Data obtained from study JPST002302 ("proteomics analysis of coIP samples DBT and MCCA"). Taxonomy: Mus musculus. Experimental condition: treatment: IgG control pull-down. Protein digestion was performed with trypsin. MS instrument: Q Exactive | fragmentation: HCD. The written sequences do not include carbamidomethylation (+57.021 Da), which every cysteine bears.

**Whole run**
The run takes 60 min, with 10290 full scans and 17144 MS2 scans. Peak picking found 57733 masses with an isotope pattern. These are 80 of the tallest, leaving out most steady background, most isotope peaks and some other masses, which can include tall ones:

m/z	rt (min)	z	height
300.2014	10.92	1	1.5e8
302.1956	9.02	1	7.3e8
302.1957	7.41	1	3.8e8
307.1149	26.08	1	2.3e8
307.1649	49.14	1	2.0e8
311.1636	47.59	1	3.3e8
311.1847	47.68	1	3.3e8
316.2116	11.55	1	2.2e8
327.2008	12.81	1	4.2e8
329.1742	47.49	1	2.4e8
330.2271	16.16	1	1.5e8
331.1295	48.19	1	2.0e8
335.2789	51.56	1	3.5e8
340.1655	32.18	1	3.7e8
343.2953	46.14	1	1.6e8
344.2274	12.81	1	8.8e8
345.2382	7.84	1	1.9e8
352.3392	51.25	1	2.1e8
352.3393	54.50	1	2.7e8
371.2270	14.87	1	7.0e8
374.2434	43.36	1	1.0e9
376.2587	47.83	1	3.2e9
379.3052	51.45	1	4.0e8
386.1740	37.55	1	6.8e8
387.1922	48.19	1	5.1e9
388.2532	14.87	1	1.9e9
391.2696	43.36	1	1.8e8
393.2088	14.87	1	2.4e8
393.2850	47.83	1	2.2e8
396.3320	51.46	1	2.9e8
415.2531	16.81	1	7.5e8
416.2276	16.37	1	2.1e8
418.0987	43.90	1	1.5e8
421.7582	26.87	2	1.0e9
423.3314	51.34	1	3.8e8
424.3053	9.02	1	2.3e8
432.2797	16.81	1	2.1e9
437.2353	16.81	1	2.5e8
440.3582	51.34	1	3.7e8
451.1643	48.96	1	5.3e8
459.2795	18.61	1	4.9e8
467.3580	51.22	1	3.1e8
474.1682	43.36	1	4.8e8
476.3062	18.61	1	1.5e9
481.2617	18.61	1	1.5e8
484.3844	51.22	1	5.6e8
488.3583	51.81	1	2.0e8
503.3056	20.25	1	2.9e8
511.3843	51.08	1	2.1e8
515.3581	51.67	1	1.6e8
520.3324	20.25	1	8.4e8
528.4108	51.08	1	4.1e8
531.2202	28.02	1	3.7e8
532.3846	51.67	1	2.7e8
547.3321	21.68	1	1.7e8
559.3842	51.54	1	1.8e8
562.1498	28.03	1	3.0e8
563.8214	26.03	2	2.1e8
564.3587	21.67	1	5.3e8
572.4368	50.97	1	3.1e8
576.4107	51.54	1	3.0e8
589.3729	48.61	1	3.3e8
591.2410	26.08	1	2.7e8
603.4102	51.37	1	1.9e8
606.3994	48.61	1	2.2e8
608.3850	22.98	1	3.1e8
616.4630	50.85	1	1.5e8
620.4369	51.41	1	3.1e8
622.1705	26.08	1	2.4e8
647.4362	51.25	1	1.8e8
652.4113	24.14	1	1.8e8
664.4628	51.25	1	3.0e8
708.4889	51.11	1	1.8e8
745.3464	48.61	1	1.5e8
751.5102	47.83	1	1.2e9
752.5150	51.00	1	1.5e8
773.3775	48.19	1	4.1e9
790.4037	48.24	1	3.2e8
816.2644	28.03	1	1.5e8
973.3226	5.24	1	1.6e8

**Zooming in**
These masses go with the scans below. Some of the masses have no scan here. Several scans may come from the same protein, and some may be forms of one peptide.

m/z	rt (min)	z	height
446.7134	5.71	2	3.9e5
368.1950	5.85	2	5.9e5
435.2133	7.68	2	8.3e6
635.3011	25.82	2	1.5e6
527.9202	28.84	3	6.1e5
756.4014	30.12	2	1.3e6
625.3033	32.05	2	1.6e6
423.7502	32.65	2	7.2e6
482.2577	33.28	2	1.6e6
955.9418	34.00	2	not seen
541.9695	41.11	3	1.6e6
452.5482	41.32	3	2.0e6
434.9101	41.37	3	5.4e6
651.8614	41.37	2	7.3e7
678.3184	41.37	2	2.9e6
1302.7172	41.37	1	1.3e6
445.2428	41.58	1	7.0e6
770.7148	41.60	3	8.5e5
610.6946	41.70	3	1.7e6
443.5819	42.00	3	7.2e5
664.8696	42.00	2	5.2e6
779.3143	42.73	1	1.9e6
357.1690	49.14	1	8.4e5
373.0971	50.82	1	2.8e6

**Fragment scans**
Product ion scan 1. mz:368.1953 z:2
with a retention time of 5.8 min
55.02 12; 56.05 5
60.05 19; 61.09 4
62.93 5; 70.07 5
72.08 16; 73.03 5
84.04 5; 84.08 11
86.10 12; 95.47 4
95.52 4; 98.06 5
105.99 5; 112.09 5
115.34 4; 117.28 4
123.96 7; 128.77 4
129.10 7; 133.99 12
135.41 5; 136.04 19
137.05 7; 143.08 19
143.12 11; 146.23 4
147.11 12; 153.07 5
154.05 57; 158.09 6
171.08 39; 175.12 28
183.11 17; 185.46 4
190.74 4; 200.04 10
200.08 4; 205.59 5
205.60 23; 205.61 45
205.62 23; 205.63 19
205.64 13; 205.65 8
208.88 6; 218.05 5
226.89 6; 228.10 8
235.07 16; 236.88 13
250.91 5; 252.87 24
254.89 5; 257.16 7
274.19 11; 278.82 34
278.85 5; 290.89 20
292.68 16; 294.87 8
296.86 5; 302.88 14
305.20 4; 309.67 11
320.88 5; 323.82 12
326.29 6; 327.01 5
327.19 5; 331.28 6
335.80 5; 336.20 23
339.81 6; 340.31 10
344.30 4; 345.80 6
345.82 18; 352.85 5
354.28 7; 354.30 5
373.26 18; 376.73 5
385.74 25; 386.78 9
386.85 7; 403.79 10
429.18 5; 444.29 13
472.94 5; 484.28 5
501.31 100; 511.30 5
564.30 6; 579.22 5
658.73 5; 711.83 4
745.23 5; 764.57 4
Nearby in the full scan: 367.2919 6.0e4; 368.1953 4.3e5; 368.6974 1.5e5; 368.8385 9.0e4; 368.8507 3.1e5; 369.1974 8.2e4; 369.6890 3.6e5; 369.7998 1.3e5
Top candidate: SM[+15.9949]GAVVR [0.99]
Fragment matches:
a1	60.05
V immonium	72.08
R-NH3 immonium	112.09
y1-NH3	158.09
b2-CH4SO	171.08
y1	175.12
b3-CH4SO	228.10
b2	235.07
y2-NH3	257.16
y2	274.19
precursor-CH4SO^2	336.20
y3	373.26
y4	444.29
y5-NH3	484.28
y5	501.31

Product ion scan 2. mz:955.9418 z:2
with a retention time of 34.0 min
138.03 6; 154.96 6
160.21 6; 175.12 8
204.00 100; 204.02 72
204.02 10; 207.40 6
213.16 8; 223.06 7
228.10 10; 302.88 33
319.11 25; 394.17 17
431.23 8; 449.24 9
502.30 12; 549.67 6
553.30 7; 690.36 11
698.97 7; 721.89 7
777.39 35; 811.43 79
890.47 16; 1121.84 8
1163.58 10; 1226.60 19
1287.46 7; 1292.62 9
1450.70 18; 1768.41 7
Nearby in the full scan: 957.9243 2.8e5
Top candidate: not identified

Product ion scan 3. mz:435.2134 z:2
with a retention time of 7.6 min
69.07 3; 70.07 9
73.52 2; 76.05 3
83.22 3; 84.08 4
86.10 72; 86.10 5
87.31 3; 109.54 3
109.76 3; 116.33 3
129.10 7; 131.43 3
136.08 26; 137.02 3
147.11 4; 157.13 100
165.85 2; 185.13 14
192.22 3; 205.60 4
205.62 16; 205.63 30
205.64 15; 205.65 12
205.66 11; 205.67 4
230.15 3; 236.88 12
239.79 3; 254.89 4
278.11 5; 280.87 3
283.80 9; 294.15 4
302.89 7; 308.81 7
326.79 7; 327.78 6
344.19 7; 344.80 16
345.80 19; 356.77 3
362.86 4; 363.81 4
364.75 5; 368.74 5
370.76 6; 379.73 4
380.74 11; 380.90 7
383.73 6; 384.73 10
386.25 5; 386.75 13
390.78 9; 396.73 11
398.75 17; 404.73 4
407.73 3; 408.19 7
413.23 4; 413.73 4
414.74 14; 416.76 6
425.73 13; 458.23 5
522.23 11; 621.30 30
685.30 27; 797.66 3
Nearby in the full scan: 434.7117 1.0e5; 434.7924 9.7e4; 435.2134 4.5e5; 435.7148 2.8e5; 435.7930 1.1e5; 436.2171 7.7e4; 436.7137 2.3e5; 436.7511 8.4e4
Top candidate: AIYNNM[+15.9949]K [0.99]
Fragment matches:
K-NH3 immonium	84.08
L/I immonium	86.10
y1-H2O	129.10
Y immonium	136.08
y1	147.11
a2	157.13
b2	185.13
y2-CH4SO	230.15
y2	294.15
y3-CH4SO	344.19
y3	408.19
y4-CH4SO	458.23
y4	522.23
y5-CH4SO	621.30
y5	685.30

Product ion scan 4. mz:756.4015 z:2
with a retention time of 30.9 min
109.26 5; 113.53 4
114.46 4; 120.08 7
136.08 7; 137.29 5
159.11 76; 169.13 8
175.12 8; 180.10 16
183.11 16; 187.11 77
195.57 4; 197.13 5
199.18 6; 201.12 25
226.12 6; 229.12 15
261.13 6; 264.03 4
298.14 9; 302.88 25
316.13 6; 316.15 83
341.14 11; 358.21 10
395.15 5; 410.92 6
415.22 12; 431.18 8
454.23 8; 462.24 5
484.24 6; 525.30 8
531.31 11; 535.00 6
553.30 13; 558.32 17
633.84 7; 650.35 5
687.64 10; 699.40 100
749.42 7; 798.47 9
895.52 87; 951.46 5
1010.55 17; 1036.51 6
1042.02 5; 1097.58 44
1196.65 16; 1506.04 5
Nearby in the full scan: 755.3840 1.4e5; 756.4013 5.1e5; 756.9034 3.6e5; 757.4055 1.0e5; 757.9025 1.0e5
Top candidate: SVEVSDPVPAGDLVK [0.99]
Fragment matches:
a2	159.11
int(PV-CO)	169.13
b2	187.11
int(PV)	197.13
int(VE-CO)	201.12
int(PAG)	226.12
int(VE)	229.12
b3-H2O	298.14
b3	316.15
int(PAGD)	341.14
b4	415.22
int(EVSD)	431.18
int(PAGDL)	454.23
b5-H2O	484.24
y5	531.31
int(PAGDLV)	553.30
y7	699.40
y8	798.47
y9	895.52
y10	1010.55
y11	1097.58
y12	1196.65

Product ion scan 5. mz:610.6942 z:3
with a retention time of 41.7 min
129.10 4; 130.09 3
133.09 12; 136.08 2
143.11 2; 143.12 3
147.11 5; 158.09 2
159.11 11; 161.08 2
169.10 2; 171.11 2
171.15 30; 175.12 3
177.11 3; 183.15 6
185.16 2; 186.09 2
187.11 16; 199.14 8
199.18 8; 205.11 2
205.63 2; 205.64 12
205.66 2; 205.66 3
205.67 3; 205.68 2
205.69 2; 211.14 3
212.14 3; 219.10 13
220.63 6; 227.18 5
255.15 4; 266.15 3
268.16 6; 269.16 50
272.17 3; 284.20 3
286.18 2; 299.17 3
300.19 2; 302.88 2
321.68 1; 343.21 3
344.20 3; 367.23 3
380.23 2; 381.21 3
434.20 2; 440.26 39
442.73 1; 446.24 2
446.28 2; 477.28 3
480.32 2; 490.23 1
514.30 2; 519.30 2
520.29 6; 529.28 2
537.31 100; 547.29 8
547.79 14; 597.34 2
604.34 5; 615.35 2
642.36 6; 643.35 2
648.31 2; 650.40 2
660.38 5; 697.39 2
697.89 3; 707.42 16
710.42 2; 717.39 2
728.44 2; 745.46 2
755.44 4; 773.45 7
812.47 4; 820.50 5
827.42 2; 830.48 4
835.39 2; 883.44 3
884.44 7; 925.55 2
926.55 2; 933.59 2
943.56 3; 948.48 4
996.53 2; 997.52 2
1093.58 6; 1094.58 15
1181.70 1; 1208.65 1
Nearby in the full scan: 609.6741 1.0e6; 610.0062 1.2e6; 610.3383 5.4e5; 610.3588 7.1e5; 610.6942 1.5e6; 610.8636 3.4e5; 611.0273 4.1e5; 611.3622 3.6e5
Top candidate: unassigned

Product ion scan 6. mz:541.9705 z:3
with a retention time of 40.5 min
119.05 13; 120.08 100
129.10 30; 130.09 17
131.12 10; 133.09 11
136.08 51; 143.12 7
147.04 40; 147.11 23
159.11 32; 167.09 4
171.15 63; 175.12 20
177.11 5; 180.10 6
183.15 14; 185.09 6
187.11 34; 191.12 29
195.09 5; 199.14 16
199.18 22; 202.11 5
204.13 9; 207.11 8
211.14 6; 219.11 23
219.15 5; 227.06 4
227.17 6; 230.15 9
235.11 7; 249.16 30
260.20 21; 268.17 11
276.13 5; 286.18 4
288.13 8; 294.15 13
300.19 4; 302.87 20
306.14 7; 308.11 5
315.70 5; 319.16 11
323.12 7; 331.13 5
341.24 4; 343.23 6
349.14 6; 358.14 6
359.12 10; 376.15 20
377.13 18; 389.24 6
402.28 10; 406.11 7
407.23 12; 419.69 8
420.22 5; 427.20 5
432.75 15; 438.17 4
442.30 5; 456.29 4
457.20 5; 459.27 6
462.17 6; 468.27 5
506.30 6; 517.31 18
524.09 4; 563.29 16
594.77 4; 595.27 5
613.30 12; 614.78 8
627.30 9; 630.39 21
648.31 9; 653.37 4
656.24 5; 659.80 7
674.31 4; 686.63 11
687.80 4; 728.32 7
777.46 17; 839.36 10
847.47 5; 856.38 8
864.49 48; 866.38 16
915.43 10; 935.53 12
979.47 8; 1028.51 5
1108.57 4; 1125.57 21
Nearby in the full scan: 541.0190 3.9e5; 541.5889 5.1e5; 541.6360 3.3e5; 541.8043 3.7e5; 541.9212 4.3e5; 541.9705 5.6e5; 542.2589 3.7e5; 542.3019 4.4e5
Top candidate: ALNDKFASFIDKVR [0.75]; alternatively ALNNKFASFIDKVR with an M+1 precursor [0.10]
Fragment matches for the leading candidate:
F immonium	120.08
y1	175.12
int(FAS-H2O)	288.13
int(FAS)	306.14
y5^2	315.70
y6^2	389.24
y3	402.28
y7^2	432.75
y8-H2O^2	459.27
y8^2	468.27
y4	517.31
y5	630.39
y6	777.46
y7-NH3	847.47
y7	864.49
y8	935.53

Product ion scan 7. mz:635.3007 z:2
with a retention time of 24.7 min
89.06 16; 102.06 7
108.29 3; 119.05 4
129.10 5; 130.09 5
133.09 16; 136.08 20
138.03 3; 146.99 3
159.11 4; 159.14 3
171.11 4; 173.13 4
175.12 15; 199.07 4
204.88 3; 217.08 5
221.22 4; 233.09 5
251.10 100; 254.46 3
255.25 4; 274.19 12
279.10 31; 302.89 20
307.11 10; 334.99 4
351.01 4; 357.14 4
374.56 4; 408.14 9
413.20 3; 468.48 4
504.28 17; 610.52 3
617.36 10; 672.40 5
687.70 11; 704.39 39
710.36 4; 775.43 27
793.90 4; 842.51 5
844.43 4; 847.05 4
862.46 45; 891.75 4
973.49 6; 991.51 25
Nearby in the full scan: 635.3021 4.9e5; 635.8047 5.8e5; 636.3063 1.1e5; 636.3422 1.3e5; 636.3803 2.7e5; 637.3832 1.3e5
Top candidate: DYESASLTEVR [0.99]
Fragment matches:
E immonium	102.06
Y immonium	136.08
y1	175.12
int(ES-H2O)	199.07
int(ES)	217.08
a2	251.10
y2	274.19
b2	279.10
b3	408.14
y4	504.28
y5	617.36
y6	704.39
y7	775.43
y8	862.46
y9-H2O	973.49
y9	991.51

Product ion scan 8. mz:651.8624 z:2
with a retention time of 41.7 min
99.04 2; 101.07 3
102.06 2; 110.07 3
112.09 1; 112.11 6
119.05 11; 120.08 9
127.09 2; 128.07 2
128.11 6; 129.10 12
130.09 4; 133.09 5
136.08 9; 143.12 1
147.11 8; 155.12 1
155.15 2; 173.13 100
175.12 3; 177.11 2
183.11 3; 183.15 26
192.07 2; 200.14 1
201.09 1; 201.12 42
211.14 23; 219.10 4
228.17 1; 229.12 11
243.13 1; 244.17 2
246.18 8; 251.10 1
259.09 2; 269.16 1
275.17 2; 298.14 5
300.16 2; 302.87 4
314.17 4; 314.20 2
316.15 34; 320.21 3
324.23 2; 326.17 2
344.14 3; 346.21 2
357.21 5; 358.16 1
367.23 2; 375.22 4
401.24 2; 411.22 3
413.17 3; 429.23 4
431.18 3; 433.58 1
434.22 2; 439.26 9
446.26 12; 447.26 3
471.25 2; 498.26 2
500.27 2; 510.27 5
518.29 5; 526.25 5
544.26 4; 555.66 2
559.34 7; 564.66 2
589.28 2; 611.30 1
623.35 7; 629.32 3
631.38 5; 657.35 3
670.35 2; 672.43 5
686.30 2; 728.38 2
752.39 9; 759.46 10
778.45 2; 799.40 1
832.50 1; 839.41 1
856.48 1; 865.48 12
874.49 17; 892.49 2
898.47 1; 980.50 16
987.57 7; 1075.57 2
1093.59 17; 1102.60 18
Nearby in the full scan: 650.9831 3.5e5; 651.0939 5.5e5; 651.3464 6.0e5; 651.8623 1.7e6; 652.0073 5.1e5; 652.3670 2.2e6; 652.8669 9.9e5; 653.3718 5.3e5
Top candidate: SLDLDSIIAEVK [0.99]
Fragment matches:
E immonium	102.06
y1-H2O	129.10
y1-NH3	130.09
y1	147.11
a2	173.13
b2-H2O	183.11
int(AE)	201.09
b2	201.12
y2-H2O	228.17
int(LD)	229.12
y2	246.18
b3-H2O	298.14
int(AEV)	300.16
int(IAE)	314.17
int(SII)	314.20
b3	316.15
int(DLD)	344.14
y3-H2O	357.21
y3	375.22
a4	401.24
b4-H2O	411.22
b4	429.23
int(DLDS)	431.18
y4	446.26
b5-H2O	526.25
b5	544.26
y5	559.34
y6	672.43
y7	759.46
y8-H2O	856.48
y8	874.49
y9	987.57
y10	1102.60

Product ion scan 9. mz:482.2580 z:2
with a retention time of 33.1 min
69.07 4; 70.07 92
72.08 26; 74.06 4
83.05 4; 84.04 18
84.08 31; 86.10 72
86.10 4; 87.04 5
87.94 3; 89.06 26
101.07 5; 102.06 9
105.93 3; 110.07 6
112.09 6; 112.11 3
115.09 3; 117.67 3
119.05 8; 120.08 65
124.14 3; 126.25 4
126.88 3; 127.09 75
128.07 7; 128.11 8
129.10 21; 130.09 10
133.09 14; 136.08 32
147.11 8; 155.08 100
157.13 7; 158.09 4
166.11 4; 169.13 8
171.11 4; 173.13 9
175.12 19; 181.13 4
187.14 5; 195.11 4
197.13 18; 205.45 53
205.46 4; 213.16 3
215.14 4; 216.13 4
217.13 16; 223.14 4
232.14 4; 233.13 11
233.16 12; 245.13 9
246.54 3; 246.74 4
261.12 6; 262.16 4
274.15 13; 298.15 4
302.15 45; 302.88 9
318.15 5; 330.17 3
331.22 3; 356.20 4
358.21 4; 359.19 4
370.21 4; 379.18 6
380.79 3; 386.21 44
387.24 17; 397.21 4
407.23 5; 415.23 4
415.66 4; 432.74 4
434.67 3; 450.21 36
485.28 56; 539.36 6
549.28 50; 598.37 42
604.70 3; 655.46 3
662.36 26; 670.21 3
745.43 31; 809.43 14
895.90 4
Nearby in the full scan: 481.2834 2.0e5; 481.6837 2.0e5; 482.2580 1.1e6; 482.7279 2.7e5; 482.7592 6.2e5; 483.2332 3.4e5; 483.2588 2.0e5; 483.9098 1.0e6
Top candidate: GPFLVAM[+15.9949]GR [0.99]
Fragment matches:
P immonium	70.07
V immonium	72.08
L/I immonium	86.10
R-NH3 immonium	112.09
F immonium	120.08
a2	127.09
b2	155.08
y1-NH3	158.09
int(VA)	171.11
y1	175.12
int(LV)	213.16
int(PF-CO)	217.13
y2	232.14
int(PF)	245.13
a3	274.15
b3	302.15
int(VAM[+15.9949])	318.15
int(PFL)	358.21
y3	379.18
y4-CH4SO	386.21
a4	387.24
b4	415.23
y4	450.21
y5-CH4SO	485.28
y5	549.28
y6-CH4SO	598.37
y6	662.36
y7-CH4SO	745.43
y7	809.43

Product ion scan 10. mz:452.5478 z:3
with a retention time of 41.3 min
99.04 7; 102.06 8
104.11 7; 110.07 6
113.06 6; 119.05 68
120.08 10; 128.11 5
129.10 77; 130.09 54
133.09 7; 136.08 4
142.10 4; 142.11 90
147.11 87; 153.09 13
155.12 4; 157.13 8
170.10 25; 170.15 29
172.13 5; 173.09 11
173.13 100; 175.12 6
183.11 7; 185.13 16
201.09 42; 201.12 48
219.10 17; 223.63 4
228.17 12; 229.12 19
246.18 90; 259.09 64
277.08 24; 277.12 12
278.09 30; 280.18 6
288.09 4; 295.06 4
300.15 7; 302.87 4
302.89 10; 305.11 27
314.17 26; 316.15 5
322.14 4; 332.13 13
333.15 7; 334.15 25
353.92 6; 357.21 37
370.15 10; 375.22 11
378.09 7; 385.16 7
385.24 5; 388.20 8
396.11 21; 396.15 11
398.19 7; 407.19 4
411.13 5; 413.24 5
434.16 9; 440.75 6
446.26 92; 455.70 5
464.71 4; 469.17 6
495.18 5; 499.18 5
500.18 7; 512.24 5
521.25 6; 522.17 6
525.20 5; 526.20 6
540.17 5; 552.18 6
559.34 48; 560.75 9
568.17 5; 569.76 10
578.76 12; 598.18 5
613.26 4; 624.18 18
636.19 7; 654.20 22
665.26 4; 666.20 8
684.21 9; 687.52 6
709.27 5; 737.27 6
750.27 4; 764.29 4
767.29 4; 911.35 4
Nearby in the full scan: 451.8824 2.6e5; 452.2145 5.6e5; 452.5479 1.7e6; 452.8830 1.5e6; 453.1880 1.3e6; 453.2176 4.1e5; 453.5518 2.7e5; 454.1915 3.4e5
Compared with scan 8, the neutral mass is about 52.91 Da heavier. Shared peaks include scan 8's b2, b3, y1, y2, y3, y4 and y5.
Top candidate: SLDLDSIIAEVK and an iron(III) ion in place of three protons (+52.911 Da), position not fixed by the fragments [0.90]
Fragment matches:
E immonium	102.06
y1-H2O	129.10
y1-NH3	130.09
y1	147.11
a2	173.13
b2-H2O	183.11
b2	201.12
y4^2	223.63
y2-H2O	228.17
y2	246.18
y5^2	280.18
int(AEV)	300.15
int(IAE)	314.17
b3	316.15
y3-H2O	357.21
y3	375.22
int(SIIA)	385.24
int(IAEV)	413.24
y4	446.26
y5	559.34

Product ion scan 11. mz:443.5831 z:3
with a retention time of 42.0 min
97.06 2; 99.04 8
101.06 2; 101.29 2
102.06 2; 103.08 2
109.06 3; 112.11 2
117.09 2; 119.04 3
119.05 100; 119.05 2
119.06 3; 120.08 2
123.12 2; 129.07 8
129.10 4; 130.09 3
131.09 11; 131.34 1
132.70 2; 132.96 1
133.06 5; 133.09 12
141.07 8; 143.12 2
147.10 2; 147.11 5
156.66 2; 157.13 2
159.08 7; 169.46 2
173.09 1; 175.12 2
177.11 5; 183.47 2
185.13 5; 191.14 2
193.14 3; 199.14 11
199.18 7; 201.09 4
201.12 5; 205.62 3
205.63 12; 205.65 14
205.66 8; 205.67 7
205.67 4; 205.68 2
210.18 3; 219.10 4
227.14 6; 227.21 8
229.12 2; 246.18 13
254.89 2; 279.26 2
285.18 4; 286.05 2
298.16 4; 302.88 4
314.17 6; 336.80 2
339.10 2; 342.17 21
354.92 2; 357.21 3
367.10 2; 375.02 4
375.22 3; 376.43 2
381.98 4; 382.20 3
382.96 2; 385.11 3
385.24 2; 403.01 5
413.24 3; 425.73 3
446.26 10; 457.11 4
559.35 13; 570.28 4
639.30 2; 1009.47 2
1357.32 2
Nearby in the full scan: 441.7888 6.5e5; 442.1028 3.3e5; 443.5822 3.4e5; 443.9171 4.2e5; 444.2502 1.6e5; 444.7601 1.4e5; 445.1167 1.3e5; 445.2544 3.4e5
Against scan 8, this peptide measures about 26.02 Da heavier. Recurring here: that scan's y1, y2, y3, y4 and y5. Moved by the same mass: scan 8's b2 to 227.14, b3 to 342.17, b5 to 570.28.
Top candidate: [+26.0157]-SLDLDSIIAEVK [0.85]
Fragment matches:
E immonium	102.06
y1-H2O	129.10
y1-NH3	130.09
y1	147.11
a2	199.14
b2	227.14
y2	246.18
a3	314.17
b3	342.17
y3-H2O	357.21
y3	375.22
int(SIIA)	385.24
int(IAEV)	413.24
y4	446.26
y5	559.35
b5	570.28
b6-H2O	639.30

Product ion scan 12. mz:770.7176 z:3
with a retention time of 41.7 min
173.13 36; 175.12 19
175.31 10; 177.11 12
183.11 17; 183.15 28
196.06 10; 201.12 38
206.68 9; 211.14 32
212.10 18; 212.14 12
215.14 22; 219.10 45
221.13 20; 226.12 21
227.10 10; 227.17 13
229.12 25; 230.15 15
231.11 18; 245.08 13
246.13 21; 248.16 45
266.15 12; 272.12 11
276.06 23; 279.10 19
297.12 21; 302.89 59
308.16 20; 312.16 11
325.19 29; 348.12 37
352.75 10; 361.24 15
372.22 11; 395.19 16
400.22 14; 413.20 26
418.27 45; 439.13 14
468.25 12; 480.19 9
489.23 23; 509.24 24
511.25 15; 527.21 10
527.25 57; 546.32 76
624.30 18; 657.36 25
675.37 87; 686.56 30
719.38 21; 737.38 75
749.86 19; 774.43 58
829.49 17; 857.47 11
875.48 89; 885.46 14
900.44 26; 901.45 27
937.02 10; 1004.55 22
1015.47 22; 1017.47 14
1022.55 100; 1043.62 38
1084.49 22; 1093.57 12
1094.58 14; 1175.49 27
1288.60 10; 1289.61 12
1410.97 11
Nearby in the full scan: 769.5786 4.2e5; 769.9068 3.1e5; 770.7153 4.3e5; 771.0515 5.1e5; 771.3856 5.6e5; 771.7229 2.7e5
Top candidate: NPLSDPLYDCIFTVEGAGLTK [0.99]
Fragment matches:
int(PL-CO)	183.15
y4-NH3^2	201.12
int(PL)	211.14
b2	212.10
int(LT)	215.14
int(VE)	229.12
y2-H2O	230.15
y2	248.16
int(DC)	276.06
int(YD)	279.10
b3-NH3	308.16
b3	325.19
y3	361.24
b4-NH3	395.19
int(PLSD)	413.20
y4	418.27
int(YDC)	439.13
int(DPLY)	489.23
b5-H2O	509.24
b5	527.25
y6	546.32
b6	624.30
y7-H2O	657.36
y7	675.37
b7-H2O	719.38
b7	737.38
y8	774.43
y9-H2O	857.47
y9	875.48
b8	900.44
b8 isotope	901.45
y10-H2O	1004.55
b9	1015.47
y10	1022.55
b10	1175.49
b11	1288.60
b11 isotope	1289.61

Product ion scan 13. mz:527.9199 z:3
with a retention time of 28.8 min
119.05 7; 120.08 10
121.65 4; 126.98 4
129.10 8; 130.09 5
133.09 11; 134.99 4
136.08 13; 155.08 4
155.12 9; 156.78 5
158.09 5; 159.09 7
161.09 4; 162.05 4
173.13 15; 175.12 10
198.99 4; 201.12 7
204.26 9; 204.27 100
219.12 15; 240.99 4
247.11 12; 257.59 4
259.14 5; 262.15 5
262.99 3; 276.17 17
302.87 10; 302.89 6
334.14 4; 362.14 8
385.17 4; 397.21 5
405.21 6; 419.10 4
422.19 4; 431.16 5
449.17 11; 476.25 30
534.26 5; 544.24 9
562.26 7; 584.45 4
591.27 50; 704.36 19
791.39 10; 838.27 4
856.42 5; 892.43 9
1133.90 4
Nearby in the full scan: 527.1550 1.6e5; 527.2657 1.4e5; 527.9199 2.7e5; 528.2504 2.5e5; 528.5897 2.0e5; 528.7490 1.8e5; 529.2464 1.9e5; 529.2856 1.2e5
Top candidate: M[+15.9949]VDSLQTSLDAETR [0.99]
Fragment matches:
y1-NH3	158.09
int(SL-CO)	173.13
y1	175.12
int(SL)	201.12
a2	219.12
b2	247.11
y2-NH3	259.14
y2	276.17
b3	362.14
b4-CH4SO	385.17
y3	405.21
b4-H2O	431.16
b4	449.17
y4	476.25
a5	534.26
b5-H2O	544.24
b5	562.26
y5	591.27
y6	704.36
y7	791.39
y8	892.43

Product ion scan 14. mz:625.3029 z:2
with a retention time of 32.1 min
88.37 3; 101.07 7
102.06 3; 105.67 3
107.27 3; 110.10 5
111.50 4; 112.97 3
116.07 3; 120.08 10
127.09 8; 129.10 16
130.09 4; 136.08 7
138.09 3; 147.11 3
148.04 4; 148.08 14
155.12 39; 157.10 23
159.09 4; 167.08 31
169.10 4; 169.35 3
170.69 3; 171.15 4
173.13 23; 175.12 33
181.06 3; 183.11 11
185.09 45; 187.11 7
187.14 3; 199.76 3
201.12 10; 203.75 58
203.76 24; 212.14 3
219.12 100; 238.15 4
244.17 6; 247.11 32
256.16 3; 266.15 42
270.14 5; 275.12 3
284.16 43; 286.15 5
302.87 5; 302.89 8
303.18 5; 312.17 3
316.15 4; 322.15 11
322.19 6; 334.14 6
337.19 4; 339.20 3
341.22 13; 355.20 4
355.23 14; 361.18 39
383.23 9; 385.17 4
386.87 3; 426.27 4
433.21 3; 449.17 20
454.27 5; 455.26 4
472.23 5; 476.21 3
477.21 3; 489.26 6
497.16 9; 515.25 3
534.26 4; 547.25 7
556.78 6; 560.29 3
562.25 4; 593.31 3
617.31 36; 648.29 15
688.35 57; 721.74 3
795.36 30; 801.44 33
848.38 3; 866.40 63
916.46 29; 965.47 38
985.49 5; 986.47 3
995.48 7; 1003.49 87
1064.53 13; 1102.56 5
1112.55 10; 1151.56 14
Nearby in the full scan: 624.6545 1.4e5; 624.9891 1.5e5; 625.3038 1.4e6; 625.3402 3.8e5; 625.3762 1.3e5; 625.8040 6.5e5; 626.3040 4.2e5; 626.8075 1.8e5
Top candidate: M[+15.9949]VSDIAGAWQR [0.99]
Fragment matches:
Q immonium	101.07
W immonium	159.09
y1	175.12
b2-CH4SO	183.11
a2	219.12
b2	247.11
b3-CH4SO	270.14
y2-NH3	286.15
y2	303.18
int(SDI)	316.15
b3	334.14
b4-CH4SO	385.17
b4	449.17
y3-NH3	472.23
y3	489.26
a5	534.26
y4	560.29
b5	562.25
precursor-CH4SO^2	593.31
y5	617.31
y6	688.35
y7	801.44
y8	916.46
y9-H2O	985.49
y9-NH3	986.47
y9	1003.49
y10	1102.56

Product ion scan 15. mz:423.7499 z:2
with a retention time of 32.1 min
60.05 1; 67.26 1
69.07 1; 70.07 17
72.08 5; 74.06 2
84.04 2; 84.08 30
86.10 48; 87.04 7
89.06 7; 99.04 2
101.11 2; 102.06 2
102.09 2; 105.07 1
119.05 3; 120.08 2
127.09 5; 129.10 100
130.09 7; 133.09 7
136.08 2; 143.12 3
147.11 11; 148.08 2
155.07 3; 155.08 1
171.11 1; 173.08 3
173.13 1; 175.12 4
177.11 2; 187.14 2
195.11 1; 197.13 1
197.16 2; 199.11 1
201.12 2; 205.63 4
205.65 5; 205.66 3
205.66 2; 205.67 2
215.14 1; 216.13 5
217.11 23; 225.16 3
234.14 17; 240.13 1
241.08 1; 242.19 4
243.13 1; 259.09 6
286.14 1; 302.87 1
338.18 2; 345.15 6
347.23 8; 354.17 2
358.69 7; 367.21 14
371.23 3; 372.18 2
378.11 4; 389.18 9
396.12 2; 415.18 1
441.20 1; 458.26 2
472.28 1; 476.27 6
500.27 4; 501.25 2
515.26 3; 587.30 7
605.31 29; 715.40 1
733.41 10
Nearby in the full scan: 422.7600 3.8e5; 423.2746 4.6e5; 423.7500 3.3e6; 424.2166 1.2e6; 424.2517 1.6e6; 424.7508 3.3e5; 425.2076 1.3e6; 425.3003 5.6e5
Top candidate: LKEEISK [0.90]
Fragment matches:
S immonium	60.05
E-H2O immonium	84.04
K-NH3 immonium	84.08
L/I immonium	86.10
K immonium	101.11
E immonium	102.06
y1-H2O	129.10
y1-NH3	130.09
y1	147.11
y2-H2O	216.13
b2-NH3	225.16
y2	234.14
b2	242.19
y3	347.23
int(EEI-H2O)	354.17
y6-NH3^2	358.69
y6^2	367.21
b3	371.23
int(EEI)	372.18
y4-H2O	458.26
a4	472.28
y4	476.27
b4	500.27
y5-H2O	587.30
y5	605.31
y6-H2O	715.40
y6	733.41

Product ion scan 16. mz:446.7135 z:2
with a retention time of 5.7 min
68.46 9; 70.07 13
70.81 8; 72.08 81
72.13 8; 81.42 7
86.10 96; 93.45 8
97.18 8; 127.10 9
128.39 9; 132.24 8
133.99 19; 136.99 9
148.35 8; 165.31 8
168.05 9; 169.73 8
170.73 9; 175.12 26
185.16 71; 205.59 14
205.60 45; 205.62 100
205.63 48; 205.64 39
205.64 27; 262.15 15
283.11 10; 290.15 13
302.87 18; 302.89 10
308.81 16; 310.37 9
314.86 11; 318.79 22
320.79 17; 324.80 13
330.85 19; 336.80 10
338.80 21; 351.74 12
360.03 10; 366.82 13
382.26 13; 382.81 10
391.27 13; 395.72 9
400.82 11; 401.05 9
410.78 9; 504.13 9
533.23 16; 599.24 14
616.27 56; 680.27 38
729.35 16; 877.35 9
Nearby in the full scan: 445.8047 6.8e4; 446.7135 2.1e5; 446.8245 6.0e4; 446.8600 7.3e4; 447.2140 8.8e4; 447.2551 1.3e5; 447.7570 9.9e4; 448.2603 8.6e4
Top candidate: VIM[+15.9949]NEDR [0.95]
Fragment matches:
V immonium	72.08
L/I immonium	86.10
y1	175.12
a2	185.16
y2	290.15
y4	533.23
y5-CH4SO	616.27
y5	680.27
y6-CH4SO	729.35

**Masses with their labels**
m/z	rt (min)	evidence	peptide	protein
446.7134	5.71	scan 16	VIM[+15.9949]NEDR	F13a1
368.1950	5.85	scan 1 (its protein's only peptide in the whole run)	SM[+15.9949]GAVVR	Nnt (rests on one peptide)
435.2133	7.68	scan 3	AIYNNM[+15.9949]K	Atp2a2 (or a close relative)
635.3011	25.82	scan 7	DYESASLTEVR	Actn2
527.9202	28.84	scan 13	M[+15.9949]VDSLQTSLDAETR	Myh6 (or a close relative)
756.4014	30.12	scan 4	SVEVSDPVPAGDLVK	Tgm2
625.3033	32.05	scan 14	M[+15.9949]VSDIAGAWQR	Actn2
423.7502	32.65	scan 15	LKEEISK	-
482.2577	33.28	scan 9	GPFLVAM[+15.9949]GR	Ldb3
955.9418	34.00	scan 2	unknown	-
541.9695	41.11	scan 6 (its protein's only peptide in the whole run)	ALNDKFASFIDKVR (uncertain)	Krt74 (or a close relative), a contaminant, if the peptide is right (rests on one peptide)
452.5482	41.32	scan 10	SLDLDSIIAEVK plus an iron(III) ion in place of three protons (+52.911 Da), site not determined	KRT1 of Homo sapiens (or a close relative), a contaminant
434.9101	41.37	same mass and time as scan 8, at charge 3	SLDLDSIIAEVK	KRT1 of Homo sapiens (or a close relative), a contaminant
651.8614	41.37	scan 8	SLDLDSIIAEVK	KRT1 of Homo sapiens (or a close relative), a contaminant
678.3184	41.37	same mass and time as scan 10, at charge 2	SLDLDSIIAEVK, carrying an iron(III) ion in place of three protons (+52.911 Da) at an undetermined site	KRT1 of Homo sapiens (or a close relative), a contaminant
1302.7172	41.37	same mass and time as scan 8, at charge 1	SLDLDSIIAEVK	KRT1 of Homo sapiens (or a close relative), a contaminant
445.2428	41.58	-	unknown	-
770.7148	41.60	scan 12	NPLSDPLYDCIFTVEGAGLTK	Tgm2
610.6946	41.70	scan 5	unknown	-
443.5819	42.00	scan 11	[+26.0157]-SLDLDSIIAEVK	KRT1 of Homo sapiens (or a close relative), a contaminant
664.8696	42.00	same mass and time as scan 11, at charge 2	[+26.0157]-SLDLDSIIAEVK	KRT1 of Homo sapiens (or a close relative), a contaminant
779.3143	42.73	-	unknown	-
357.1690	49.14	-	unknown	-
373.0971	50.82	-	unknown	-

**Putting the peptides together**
- Scans 4 and 12: 2 peptides of Protein-glutamine gamma-glutamyltransferase 2 (Tgm2, P21981). These scans cover residues 610-630 and 634-648 of its 686 residues.
- Scans 7 and 14: 2 peptides of Alpha-actinin-2 (Actn2, Q9JI91). These scans cover residues 367-377 and 428-438 of its 894 residues.